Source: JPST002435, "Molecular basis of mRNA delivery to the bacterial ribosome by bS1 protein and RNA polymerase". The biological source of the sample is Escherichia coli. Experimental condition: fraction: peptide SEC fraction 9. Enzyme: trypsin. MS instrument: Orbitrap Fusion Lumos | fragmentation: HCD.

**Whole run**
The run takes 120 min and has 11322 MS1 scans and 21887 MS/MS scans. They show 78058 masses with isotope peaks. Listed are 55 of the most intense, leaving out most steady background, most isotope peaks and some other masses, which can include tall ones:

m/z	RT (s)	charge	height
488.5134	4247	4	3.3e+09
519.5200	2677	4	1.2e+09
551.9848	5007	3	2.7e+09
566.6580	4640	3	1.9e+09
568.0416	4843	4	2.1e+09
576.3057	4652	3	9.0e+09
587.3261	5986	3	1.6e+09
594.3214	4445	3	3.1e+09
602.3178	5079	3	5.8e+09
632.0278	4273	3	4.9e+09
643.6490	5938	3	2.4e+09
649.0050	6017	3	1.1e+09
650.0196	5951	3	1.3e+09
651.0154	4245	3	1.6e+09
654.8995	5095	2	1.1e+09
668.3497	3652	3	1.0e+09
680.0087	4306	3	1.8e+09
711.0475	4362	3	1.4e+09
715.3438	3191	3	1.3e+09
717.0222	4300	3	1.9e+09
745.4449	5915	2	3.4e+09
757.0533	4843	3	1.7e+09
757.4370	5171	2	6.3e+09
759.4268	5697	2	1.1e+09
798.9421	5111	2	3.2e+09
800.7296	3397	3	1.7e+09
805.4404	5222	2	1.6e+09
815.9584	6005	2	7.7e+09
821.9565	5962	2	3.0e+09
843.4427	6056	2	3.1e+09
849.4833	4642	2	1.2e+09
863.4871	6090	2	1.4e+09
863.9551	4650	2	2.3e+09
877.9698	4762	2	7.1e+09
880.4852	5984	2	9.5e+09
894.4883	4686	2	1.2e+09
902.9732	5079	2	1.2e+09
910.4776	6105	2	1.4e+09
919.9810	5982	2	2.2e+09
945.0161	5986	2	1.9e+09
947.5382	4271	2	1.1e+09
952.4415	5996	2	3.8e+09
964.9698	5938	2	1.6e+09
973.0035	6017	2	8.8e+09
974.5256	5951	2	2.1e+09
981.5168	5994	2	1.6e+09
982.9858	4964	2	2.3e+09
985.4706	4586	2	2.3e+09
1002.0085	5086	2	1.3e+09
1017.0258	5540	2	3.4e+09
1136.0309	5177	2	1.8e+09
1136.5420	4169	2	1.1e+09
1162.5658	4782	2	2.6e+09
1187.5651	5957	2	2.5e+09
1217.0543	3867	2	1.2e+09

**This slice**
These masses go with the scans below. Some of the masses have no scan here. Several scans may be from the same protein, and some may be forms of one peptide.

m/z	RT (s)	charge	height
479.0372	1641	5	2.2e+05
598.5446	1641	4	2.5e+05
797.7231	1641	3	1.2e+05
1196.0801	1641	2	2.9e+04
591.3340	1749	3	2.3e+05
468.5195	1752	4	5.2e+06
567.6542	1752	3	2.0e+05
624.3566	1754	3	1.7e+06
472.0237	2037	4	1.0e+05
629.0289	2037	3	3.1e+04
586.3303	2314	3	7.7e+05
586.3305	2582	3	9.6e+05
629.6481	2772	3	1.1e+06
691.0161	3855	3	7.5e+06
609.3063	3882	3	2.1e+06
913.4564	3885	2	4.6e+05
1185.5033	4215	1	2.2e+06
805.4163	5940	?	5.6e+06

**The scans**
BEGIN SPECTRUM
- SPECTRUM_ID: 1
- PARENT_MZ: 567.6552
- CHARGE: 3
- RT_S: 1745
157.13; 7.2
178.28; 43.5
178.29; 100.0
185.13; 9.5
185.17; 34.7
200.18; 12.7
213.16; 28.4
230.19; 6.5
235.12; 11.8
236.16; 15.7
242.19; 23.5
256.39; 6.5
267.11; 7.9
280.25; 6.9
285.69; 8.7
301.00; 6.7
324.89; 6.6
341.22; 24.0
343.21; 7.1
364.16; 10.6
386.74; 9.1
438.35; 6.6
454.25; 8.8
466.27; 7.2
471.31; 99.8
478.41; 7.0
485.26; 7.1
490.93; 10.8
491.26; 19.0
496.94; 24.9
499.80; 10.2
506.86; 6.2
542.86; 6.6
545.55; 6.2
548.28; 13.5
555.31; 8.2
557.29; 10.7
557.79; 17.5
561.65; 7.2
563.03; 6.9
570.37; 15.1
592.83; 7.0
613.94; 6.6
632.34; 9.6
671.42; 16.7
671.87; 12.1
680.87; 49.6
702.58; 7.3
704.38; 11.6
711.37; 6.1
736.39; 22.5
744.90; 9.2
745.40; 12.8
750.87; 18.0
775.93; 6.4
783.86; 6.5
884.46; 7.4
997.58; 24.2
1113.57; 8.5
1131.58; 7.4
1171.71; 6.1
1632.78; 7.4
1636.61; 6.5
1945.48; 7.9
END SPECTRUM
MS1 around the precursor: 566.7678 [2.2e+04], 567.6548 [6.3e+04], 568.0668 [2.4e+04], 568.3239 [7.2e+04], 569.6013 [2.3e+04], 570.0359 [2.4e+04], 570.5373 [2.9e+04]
Best match: LVQPHEPGATTVPARK
Certainty: firm
Protein: Beta sliding clamp (dnaN, P0A990)
Peak annotations: a2 (185.17); b2 (213.16); PH internal (235.12); y4^2 (236.16); HE internal (267.11); y5^2 (285.69); b3 (341.22); PHE internal (364.16); y7^2 (386.74); y13^3 (454.25); y4 (471.31); y14^3 (496.94); b11-H2O^2 (557.29); p-H2O^3 (561.65); y5 (570.37); y12^2 (632.34); y6 (671.42); y13-H2O^2 (671.87); y13^2 (680.87); b6 (704.38); y14-NH3^2 (736.39); y14^2 (744.90); y14^2 iso1 (745.40); y10 (997.58); b11-H2O (1113.57); b11 (1131.58)

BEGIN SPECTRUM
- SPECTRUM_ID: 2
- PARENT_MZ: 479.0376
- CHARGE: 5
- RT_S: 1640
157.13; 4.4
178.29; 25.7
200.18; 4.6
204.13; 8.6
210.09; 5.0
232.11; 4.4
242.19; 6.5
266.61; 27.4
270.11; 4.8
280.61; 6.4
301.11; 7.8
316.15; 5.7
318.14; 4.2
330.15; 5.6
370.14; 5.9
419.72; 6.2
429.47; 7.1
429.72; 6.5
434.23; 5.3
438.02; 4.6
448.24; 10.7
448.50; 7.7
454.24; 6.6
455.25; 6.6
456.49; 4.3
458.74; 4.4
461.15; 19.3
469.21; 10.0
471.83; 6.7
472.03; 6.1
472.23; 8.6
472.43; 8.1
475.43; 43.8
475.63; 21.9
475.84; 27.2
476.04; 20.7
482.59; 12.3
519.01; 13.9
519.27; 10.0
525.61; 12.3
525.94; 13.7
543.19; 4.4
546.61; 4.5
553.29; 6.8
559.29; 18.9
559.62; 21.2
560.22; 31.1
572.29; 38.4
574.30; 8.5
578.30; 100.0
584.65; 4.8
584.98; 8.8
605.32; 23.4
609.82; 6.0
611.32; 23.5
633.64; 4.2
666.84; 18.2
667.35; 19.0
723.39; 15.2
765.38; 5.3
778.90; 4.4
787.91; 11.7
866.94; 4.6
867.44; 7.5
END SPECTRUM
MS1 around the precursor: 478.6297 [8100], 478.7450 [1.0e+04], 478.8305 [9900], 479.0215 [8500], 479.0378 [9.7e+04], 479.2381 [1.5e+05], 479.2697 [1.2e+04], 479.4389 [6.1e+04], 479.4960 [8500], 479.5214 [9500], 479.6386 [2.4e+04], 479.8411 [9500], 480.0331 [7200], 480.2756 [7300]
Best match: DGQC(+57.02)VVGTELNATHHRPVSEGK
Certainty: firm
Protein: Proofreading thioesterase EntH (entH, P0A8Y8)
Peak annotations: y2 (204.13); b3 (301.11); y3-NH3 (316.15); y8^2 (455.25); b4 (461.15); p-H2O^5 (475.43); p-NH3^5 (475.63); p-NH3^5 iso1 (475.84); p-NH3^5 iso2 (476.04); y13^3 (482.59); y14^3 (525.61); y14^3 iso1 (525.94); b5-NH3 (543.19); y15^3 (559.29); y15^3 iso1 (559.62); b5 (560.22); y10^2 (574.30); y16^3 (578.30); y11^2 (609.82); y17^3 (611.32); y12^2 (666.84); y12^2 iso1 (667.35); y13^2 (723.39); y14-H2O^2 (778.90); y14^2 (787.91); y16^2 (866.94); y16^2 iso1 (867.44)

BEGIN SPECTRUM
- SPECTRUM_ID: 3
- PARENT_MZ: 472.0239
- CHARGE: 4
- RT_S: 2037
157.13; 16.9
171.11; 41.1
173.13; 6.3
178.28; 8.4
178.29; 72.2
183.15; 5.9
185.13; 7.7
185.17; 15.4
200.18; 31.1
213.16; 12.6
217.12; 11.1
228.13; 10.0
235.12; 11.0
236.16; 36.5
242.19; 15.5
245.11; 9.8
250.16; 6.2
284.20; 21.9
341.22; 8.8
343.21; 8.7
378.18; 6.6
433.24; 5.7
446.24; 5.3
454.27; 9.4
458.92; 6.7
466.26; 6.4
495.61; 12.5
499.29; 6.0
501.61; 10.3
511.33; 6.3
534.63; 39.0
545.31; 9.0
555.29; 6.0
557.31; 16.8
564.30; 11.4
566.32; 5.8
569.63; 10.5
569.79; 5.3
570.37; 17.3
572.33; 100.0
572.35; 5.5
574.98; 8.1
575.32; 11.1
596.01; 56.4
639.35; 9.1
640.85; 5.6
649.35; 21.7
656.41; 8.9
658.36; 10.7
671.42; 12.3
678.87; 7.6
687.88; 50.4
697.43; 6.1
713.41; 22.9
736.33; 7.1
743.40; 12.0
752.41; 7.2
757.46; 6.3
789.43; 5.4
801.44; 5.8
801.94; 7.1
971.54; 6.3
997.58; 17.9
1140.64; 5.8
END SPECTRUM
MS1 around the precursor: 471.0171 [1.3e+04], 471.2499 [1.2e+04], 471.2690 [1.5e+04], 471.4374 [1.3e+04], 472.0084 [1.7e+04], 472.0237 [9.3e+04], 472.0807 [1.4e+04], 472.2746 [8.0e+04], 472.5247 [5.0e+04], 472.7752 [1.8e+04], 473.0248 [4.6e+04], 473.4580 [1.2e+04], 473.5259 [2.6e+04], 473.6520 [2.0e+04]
Relative to scan 1, the neutral mass is about 184.12 Da heavier. Shared peaks include scan 1's y4^2, y5, y6 and y10.
Best match: VALVQPHE(+14.02)PGATTVPARK
Certainty: good
Protein: Beta sliding clamp (dnaN, P0A990)
Peak annotations: AL-CO internal (157.13); b2 (171.11); AL internal (185.13); LV-CO internal (185.17); LV internal (213.16); VQ internal (228.13); PH internal (235.12); y4^2 (236.16); b3 (284.20); LVQ internal (341.22); PHE(+14.02) internal (378.18); y13^3 (458.92); y10^2 (499.29); y14^3 (501.61); b5 (511.33); y15^3 (534.63); b11^2 (557.31); y5 (570.37); y16^3 (572.33); y17^3 (596.01); y12^2 (639.35); b13-H2O^2 (649.35); b13^2 (658.36); y6 (671.42); y13-H2O^2 (678.87); y13^2 (687.88); y14-NH3^2 (743.40); y15^2 (801.44); y15^2 iso1 (801.94); y10 (997.58); y11 (1140.64)

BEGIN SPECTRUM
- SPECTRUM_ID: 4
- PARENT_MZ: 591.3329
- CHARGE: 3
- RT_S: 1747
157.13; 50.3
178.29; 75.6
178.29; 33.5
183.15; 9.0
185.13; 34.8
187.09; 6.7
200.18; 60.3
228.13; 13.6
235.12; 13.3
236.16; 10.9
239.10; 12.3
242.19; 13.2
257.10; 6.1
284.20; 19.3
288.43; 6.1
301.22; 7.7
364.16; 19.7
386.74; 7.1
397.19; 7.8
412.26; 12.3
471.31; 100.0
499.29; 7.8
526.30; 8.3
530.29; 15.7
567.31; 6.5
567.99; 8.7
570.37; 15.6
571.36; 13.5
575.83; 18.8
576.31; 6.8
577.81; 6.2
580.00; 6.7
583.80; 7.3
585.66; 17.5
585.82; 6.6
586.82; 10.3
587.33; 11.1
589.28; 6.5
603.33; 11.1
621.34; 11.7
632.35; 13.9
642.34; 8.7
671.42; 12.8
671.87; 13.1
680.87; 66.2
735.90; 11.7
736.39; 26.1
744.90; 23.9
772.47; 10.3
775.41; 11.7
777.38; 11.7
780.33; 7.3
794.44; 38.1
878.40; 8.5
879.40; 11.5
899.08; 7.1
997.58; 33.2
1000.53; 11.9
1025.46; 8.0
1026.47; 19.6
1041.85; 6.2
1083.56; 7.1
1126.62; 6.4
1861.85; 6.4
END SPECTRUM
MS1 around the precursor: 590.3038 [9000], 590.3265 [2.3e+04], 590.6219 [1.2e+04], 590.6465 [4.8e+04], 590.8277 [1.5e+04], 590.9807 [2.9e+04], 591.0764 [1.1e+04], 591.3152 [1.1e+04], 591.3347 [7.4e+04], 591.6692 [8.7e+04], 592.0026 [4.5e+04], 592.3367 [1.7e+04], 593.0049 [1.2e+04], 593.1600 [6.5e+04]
Relative to scan 1, the neutral mass is about 71.03 Da heavier. Shared peaks include scan 1's y4^2, y5, y6, y7^2, y10, y12^2, y13^2 and y14^2. Moved by the same mass: scan 1's b2 to 284.20 (b3 here), b3 to 412.26 (b4 here), b6 to 775.41 (b7 here).
Best match: ALVQPHEPGATTVPARK
Certainty: firm
Protein: Beta sliding clamp (dnaN, P0A990)
Peak annotations: a2 (157.13); b2 (185.13); VQ internal (228.13); PH internal (235.12); y4^2 (236.16); b3 (284.20); PHE internal (364.16); y7^2 (386.74); b4 (412.26); y4 (471.31); y10^2 (499.29); y5 (570.37); p-NH3^3 (585.66); PHEPGA internal (589.28); y12^2 (632.35); b13-H2O^2 (642.34); y6 (671.42); y13-H2O^2 (671.87); y13^2 (680.87); y14-H2O^2 (735.90); y14-NH3^2 (736.39); y14^2 (744.90); y7 (772.47); b7 (775.41); y15^2 (794.44); y10 (997.58); b10 (1000.53); b11-H2O (1083.56); y11 (1126.62)

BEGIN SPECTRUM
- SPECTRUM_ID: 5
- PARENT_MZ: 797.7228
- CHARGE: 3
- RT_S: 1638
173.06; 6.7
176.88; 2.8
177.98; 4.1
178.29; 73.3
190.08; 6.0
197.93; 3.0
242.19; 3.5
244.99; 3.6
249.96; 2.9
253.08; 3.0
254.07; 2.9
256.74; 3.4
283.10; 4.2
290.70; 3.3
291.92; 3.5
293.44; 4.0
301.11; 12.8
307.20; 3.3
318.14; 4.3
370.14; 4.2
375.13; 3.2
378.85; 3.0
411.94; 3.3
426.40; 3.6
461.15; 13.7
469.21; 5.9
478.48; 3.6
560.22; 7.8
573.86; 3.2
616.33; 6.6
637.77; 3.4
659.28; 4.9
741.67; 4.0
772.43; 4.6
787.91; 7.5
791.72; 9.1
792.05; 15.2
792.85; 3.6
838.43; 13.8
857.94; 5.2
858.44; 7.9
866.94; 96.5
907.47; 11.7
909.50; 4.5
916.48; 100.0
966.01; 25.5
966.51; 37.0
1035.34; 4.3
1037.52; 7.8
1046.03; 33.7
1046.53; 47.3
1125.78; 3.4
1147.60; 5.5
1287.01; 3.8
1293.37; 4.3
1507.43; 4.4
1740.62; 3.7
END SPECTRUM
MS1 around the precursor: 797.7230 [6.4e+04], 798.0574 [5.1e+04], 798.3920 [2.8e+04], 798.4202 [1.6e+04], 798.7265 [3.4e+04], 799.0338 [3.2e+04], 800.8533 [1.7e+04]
Same neutral mass as scan 2, at another charge and at about the same time. Shared peaks include scan 2's b3, b4, b5, y14^2 and y16^2.
Best match: DGQC(+57.02)VVGTELNATHHRPVSEGK
Certainty: firm
Protein: Proofreading thioesterase EntH (entH, P0A8Y8)
Peak annotations: b2 (173.06); b3-H2O (283.10); b3 (301.11); b4 (461.15); b5 (560.22); y6 (616.33); b6 (659.28); y7 (772.43); y14^2 (787.91); p-H2O^3 (791.72); p-NH3^3 (792.05); y15^2 (838.43); y16-H2O^2 (857.94); y16-H2O^2 iso1 (858.44); y16^2 (866.94); y17-H2O^2 (907.47); y8 (909.50); y17^2 (916.48); y18^2 (966.01); y18^2 iso1 (966.51); y19-NH3^2 (1037.52); y19^2 (1046.03); y19^2 iso1 (1046.53); y10 (1147.60)

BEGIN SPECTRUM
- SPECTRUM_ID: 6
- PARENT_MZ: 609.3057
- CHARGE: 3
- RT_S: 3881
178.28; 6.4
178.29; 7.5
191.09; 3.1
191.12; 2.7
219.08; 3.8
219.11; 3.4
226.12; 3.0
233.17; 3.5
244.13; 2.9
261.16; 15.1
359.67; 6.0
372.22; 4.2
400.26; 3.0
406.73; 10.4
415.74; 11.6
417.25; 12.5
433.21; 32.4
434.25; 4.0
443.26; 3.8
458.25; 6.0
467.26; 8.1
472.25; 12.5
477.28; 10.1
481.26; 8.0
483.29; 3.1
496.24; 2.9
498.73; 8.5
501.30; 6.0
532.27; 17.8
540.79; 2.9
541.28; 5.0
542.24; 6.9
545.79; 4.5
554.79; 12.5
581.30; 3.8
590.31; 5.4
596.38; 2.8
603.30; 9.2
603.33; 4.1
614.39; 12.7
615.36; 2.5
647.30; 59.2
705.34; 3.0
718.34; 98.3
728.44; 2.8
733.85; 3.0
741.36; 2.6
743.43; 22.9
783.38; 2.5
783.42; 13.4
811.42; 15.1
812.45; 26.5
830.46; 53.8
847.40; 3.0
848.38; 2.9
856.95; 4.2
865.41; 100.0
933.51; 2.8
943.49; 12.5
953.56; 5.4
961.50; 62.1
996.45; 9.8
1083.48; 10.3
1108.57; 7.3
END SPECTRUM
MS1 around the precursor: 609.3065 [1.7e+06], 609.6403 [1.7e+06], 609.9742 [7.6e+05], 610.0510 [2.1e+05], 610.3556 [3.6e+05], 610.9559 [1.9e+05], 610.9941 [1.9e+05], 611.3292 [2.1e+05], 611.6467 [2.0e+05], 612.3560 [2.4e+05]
Best match: KLSATLESMFADDGVNK
Certainty: firm
Protein: 4-alpha-glucanotransferase (malQ, P15977)
Peak annotations: SM-CO internal (191.09); FA-CO internal (191.12); SM internal (219.08); FA internal (219.11); y2-NH3 (244.13); y2 (261.16); y7^2 (359.67); b7^2 (372.22); b4 (400.26); b8-H2O^2 (406.73); b8^2 (415.74); y4 (417.25); y8^2 (433.21); b9-H2O^2 (472.25); b9^2 (481.26); b5-H2O (483.29); y9^2 (498.73); b5 (501.30); y5 (532.27); y10^2 (542.24); b10-H2O^2 (545.79); b10^2 (554.79); b11-H2O^2 (581.30); b11^2 (590.31); b6-H2O (596.38); p-H2O^3 (603.30); b6 (614.39); y6 (647.30); b13^2 (705.34); y7 (718.34); b14^2 (733.85); b7 (743.43); b15^2 (783.38); b8-H2O (812.45); b8 (830.46); y8-H2O (847.40); y8-NH3 (848.38); y8 (865.41); a9 (933.51); b9-H2O (943.49); b9 (961.50); y9 (996.45); y10 (1083.48); b10 (1108.57)

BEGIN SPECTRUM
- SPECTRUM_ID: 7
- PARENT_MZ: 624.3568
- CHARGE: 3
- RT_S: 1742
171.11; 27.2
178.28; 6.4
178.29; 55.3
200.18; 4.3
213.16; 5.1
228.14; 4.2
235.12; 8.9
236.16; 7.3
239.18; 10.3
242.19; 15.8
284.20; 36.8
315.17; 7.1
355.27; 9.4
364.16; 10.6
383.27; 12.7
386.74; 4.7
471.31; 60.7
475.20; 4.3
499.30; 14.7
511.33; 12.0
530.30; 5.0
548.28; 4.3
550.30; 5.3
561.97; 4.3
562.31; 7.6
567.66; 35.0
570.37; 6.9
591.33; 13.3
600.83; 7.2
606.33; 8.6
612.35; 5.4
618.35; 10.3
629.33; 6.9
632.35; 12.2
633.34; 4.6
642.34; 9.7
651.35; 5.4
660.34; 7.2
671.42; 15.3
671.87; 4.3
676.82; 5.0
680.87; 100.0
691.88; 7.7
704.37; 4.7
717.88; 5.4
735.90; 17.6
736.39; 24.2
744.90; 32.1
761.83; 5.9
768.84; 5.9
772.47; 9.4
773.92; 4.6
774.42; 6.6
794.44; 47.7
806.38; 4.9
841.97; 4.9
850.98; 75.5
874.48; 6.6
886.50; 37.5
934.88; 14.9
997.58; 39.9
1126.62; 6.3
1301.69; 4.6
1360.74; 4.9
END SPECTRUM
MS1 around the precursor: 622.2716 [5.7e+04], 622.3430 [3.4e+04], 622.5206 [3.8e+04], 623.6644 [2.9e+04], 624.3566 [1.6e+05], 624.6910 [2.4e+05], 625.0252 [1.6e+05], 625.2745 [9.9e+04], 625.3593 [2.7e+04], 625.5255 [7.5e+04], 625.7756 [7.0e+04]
Against scan 3, the neutral mass is about 14.02 Da lighter. Recurring here: scan 3's b2, b3, b5, y4^2, y5, y6, y10 and y10^2. Moved by the same mass, divided by the ion's charge: scan 3's b11^2 to 550.30, b13^2 to 651.35, y11 to 1126.62, y12^2 to 632.35, y13^2 to 680.87.
Best match: VALVQPHEPGATTVPARK
Certainty: firm
Protein: Beta sliding clamp (dnaN, P0A990)
Peak annotations: b2 (171.11); LV internal (213.16); VQ internal (228.14); PH internal (235.12); y4^2 (236.16); b3 (284.20); a4 (355.27); PHE internal (364.16); b4 (383.27); y7^2 (386.74); y4 (471.31); y10^2 (499.30); b5 (511.33); b11^2 (550.30); y16^3 (567.66); y5 (570.37); y17^3 (591.33); b12^2 (600.83); p-H2O^3 (618.35); y12^2 (632.35); b13-H2O^2 (642.34); b13^2 (651.35); y6 (671.42); y13-H2O^2 (671.87); y13^2 (680.87); b14-H2O^2 (691.88); y14-H2O^2 (735.90); y14-NH3^2 (736.39); y14^2 (744.90); y7 (772.47); y15^2 (794.44); y16-H2O^2 (841.97); y16^2 (850.98); b8 (874.48); y17^2 (886.50); y10 (997.58); y11 (1126.62); b13 (1301.69); y13 (1360.74)

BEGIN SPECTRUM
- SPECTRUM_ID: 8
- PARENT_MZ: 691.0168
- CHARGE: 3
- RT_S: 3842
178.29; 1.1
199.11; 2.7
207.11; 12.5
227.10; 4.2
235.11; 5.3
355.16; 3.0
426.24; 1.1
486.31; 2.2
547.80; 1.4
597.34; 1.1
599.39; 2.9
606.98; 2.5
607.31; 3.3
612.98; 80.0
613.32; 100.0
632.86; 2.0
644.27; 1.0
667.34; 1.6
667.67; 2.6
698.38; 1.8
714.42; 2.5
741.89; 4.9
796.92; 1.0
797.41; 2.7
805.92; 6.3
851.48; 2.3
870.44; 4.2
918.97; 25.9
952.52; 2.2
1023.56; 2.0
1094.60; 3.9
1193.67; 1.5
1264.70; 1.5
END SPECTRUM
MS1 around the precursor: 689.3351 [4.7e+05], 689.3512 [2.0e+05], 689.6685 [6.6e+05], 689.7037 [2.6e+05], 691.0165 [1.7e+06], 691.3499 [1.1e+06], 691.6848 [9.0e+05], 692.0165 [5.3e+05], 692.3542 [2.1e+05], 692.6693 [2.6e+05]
Best match: AYPEQSMAVAATHDLPTLR
Certainty: firm
Protein: 4-alpha-glucanotransferase (malQ, P15977)
Peak annotations: a2 (207.11); b2 (235.11); PEQ internal (355.16); y7^2 (426.24); y4 (486.31); y10^2 (547.80); y11^2 (597.34); y5 (599.39); y17^3 (612.98); y17^3 iso1 (613.32); y12^2 (632.86); PEQSMA internal (644.27); y18^3 (667.34); y18^3 iso1 (667.67); y13^2 (698.38); y6 (714.42); y14^2 (741.89); y15-H2O^2 (796.92); y15-NH3^2 (797.41); y15^2 (805.92); y7 (851.48); y16^2 (870.44); y17^2 (918.97); y8 (952.52); y9 (1023.56); y10 (1094.60); y11 (1193.67); y12 (1264.70)

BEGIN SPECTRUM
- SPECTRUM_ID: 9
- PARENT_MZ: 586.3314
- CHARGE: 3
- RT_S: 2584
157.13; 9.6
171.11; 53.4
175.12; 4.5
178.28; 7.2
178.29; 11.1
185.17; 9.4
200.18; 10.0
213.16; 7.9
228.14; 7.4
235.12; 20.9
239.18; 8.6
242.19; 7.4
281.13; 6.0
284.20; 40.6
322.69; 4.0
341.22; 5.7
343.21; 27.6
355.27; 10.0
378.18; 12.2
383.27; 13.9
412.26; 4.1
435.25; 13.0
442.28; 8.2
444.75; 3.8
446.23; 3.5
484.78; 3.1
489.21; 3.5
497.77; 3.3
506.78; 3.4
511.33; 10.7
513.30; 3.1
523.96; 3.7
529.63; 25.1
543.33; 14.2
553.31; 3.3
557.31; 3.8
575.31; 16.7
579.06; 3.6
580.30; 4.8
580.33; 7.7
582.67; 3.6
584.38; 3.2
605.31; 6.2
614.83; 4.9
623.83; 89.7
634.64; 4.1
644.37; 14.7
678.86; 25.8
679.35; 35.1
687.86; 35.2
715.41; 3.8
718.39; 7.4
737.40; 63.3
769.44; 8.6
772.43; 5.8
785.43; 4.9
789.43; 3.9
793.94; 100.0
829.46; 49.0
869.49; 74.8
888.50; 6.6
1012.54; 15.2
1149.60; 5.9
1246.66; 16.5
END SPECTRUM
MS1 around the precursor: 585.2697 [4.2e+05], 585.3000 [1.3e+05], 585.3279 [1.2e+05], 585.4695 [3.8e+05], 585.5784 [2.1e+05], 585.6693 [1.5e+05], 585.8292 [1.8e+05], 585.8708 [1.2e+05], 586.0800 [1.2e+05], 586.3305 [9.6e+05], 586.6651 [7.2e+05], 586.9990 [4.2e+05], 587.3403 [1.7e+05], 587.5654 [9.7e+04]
Against scan 3, this peptide measures about 128.09 Da lighter. Shared peaks include that scan's b2, b3, b5 and b11^2. Moved by the same mass, divided by the ion's charge: that scan's y5 to 442.28 (y4 here), y6 to 543.33 (y5 here), y10 to 869.49 (y9 here), y10^2 to 435.25 (y9^2 here), y11 to 1012.54 (y10 here).
Best match: VALVQPHE(+14.02)PGATTVPAR
Certainty: good
Protein: Beta sliding clamp (dnaN, P0A990)
Peak annotations: b2 (171.11); y1 (175.12); LV-CO internal (185.17); LV internal (213.16); VQ internal (228.14); PH internal (235.12); HE(+14.02) internal (281.13); b3 (284.20); y6^2 (322.69); LVQ internal (341.22); y3 (343.21); a4 (355.27); PHE(+14.02) internal (378.18); b4 (383.27); ALVQ internal (412.26); y9^2 (435.25); y4 (442.28); b8^2 (444.75); y10-H2O^2 (497.77); y10^2 (506.78); b5 (511.33); y15^3 (529.63); y5 (543.33); y16^3 (553.31); b11^2 (557.31); y11^2 (575.31); p-H2O^3 (580.33); y12-H2O^2 (614.83); y12^2 (623.83); y6 (644.37); y13-H2O^2 (678.86); y13-NH3^2 (679.35); y13^2 (687.86); y7 (715.41); y14^2 (737.40); y8 (772.43); y15^2 (793.94); y16^2 (829.46); y9 (869.49); b8 (888.50); y10 (1012.54); y11 (1149.60); y12 (1246.66)

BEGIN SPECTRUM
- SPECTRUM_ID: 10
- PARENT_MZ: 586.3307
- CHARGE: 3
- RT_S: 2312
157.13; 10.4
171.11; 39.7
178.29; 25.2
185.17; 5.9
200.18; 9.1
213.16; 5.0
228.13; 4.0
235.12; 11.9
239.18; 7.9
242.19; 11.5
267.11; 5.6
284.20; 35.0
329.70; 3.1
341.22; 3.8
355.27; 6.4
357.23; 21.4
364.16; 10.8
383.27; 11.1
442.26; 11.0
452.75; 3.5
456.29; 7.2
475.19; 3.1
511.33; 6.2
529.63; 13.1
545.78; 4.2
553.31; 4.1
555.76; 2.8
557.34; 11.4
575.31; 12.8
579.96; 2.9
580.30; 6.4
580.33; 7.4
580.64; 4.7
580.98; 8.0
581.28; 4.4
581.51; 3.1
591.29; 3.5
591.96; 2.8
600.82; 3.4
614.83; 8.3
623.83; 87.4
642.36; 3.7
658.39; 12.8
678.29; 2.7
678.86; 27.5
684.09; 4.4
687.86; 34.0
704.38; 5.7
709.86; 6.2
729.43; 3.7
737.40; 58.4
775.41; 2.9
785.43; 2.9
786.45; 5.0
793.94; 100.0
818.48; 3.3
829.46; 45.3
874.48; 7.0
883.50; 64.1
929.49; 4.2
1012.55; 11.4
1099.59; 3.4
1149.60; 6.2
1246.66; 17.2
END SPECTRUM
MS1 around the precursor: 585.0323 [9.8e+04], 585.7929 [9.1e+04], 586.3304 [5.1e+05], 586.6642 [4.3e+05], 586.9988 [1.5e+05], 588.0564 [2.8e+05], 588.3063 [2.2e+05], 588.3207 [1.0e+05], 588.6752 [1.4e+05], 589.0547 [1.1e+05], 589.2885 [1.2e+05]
Same precursor as scan 9, but 5 min earlier. A modification may sit on another residue here, which would move the fragments between the two sites. Recurring here: that scan's y12, y12^2, y13^2, y14^2, y15^2, y15^3, y16^2 and y16^3.
Best match: VALVQPHEPGATTVPAR(+14.02)
Certainty: good
Protein: Beta sliding clamp (dnaN, P0A990)
Peak annotations: b2 (171.11); LV-CO internal (185.17); LV internal (213.16); VQ internal (228.13); PH internal (235.12); HE internal (267.11); b3 (284.20); y6^2 (329.70); LVQ internal (341.22); a4 (355.27); y3 (357.23); PHE internal (364.16); b4 (383.27); y9^2 (442.26); y4 (456.29); b5 (511.33); y15^3 (529.63); y16^3 (553.31); y5 (557.34); y11^2 (575.31); p-H2O^3 (580.33); b12^2 (600.82); y12-H2O^2 (614.83); y12^2 (623.83); y6 (658.39); y13-H2O^2 (678.86); y13^2 (687.86); y7 (729.43); y14^2 (737.40); y15-NH3^2 (785.43); y8 (786.45); y15^2 (793.94); y16^2 (829.46); b8 (874.48); y9 (883.50); y10 (1012.55); b11 (1099.59); y11 (1149.60); y12 (1246.66)

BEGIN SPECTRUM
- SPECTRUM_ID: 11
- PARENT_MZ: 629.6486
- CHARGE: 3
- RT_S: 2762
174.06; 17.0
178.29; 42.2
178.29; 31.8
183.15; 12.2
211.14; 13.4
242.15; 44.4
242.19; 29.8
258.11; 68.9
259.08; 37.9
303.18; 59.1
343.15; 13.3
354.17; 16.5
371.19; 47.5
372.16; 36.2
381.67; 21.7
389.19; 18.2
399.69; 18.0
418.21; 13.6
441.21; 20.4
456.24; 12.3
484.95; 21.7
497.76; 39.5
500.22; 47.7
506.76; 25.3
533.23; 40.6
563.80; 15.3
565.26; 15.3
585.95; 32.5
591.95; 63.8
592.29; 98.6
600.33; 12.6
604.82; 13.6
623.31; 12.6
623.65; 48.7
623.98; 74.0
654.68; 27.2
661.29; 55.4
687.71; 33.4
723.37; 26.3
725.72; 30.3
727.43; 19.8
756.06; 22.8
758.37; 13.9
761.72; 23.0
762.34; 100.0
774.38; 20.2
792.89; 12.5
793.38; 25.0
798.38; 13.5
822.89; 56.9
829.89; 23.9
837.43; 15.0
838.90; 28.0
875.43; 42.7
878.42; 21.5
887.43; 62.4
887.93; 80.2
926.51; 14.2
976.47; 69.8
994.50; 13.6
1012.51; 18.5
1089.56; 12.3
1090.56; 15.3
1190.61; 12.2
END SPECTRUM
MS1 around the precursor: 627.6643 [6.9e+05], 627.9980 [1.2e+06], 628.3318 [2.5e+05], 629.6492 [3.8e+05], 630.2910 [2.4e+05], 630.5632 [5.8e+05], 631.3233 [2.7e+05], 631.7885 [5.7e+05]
Best match: LPEGYHTLTLTQDDQR
Certainty: firm
Protein: 4-alpha-glucanotransferase (malQ, P15977)
Peak annotations: a2 (183.15); b2 (211.14); y2 (303.18); y6^2 (381.67); b7^2 (399.69); y3 (418.21); b8^2 (456.24); b9-H2O^2 (497.76); b9^2 (506.76); y4 (533.23); y15^3 (591.95); y15^3 iso1 (592.29); b11-H2O^2 (604.82); p-H2O^3 (623.65); p-NH3^3 (623.98); y5 (661.29); y6 (762.34); y13^2 (774.38); b14^2 (792.89); b7 (798.38); y14-H2O^2 (829.89); y14^2 (838.90); y7 (875.43); y15-H2O^2 (878.42); y15^2 (887.43); y15^2 iso1 (887.93); y8 (976.47); b9-H2O (994.50); b9 (1012.51); y9 (1089.56); y9 iso1 (1090.56); y10 (1190.61)

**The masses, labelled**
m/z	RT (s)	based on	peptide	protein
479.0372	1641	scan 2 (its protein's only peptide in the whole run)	DGQC(+57.02)VVGTELNATHHRPVSEGK	entH (rests on one peptide)
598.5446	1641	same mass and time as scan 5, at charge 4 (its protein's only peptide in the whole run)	DGQC(+57.02)VVGTELNATHHRPVSEGK	entH (rests on one peptide)
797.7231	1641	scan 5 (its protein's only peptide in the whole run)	DGQC(+57.02)VVGTELNATHHRPVSEGK	entH (rests on one peptide)
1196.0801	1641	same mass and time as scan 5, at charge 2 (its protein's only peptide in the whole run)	DGQC(+57.02)VVGTELNATHHRPVSEGK	entH (rests on one peptide)
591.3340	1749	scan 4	ALVQPHEPGATTVPARK	dnaN
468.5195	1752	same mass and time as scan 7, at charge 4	VALVQPHEPGATTVPARK	dnaN
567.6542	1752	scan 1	LVQPHEPGATTVPARK	dnaN
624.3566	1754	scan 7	VALVQPHEPGATTVPARK	dnaN
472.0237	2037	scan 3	VALVQPHE(+14.02)PGATTVPARK	dnaN
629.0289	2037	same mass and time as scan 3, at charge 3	VALVQPHE(+14.02)PGATTVPARK	dnaN
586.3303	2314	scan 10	VALVQPHEPGATTVPAR(+14.02)	dnaN
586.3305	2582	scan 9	VALVQPHE(+14.02)PGATTVPAR	dnaN
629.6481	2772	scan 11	LPEGYHTLTLTQDDQR	malQ
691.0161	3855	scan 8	AYPEQSMAVAATHDLPTLR	malQ
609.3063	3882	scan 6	KLSATLESMFADDGVNK	malQ
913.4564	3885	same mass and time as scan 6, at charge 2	KLSATLESMFADDGVNK	malQ
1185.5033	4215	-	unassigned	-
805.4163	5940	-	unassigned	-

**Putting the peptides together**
- Scans 1, 3, 4, 7, 9 and 10: 4 peptides of Beta sliding clamp (dnaN, P0A990). These scans cover residues 57-74 of its 366 residues.
- Scans 6, 8 and 11: 3 peptides of 4-alpha-glucanotransferase (malQ, P15977). These scans cover residues 104-119, 535-553 and 662-678 of its 694 residues.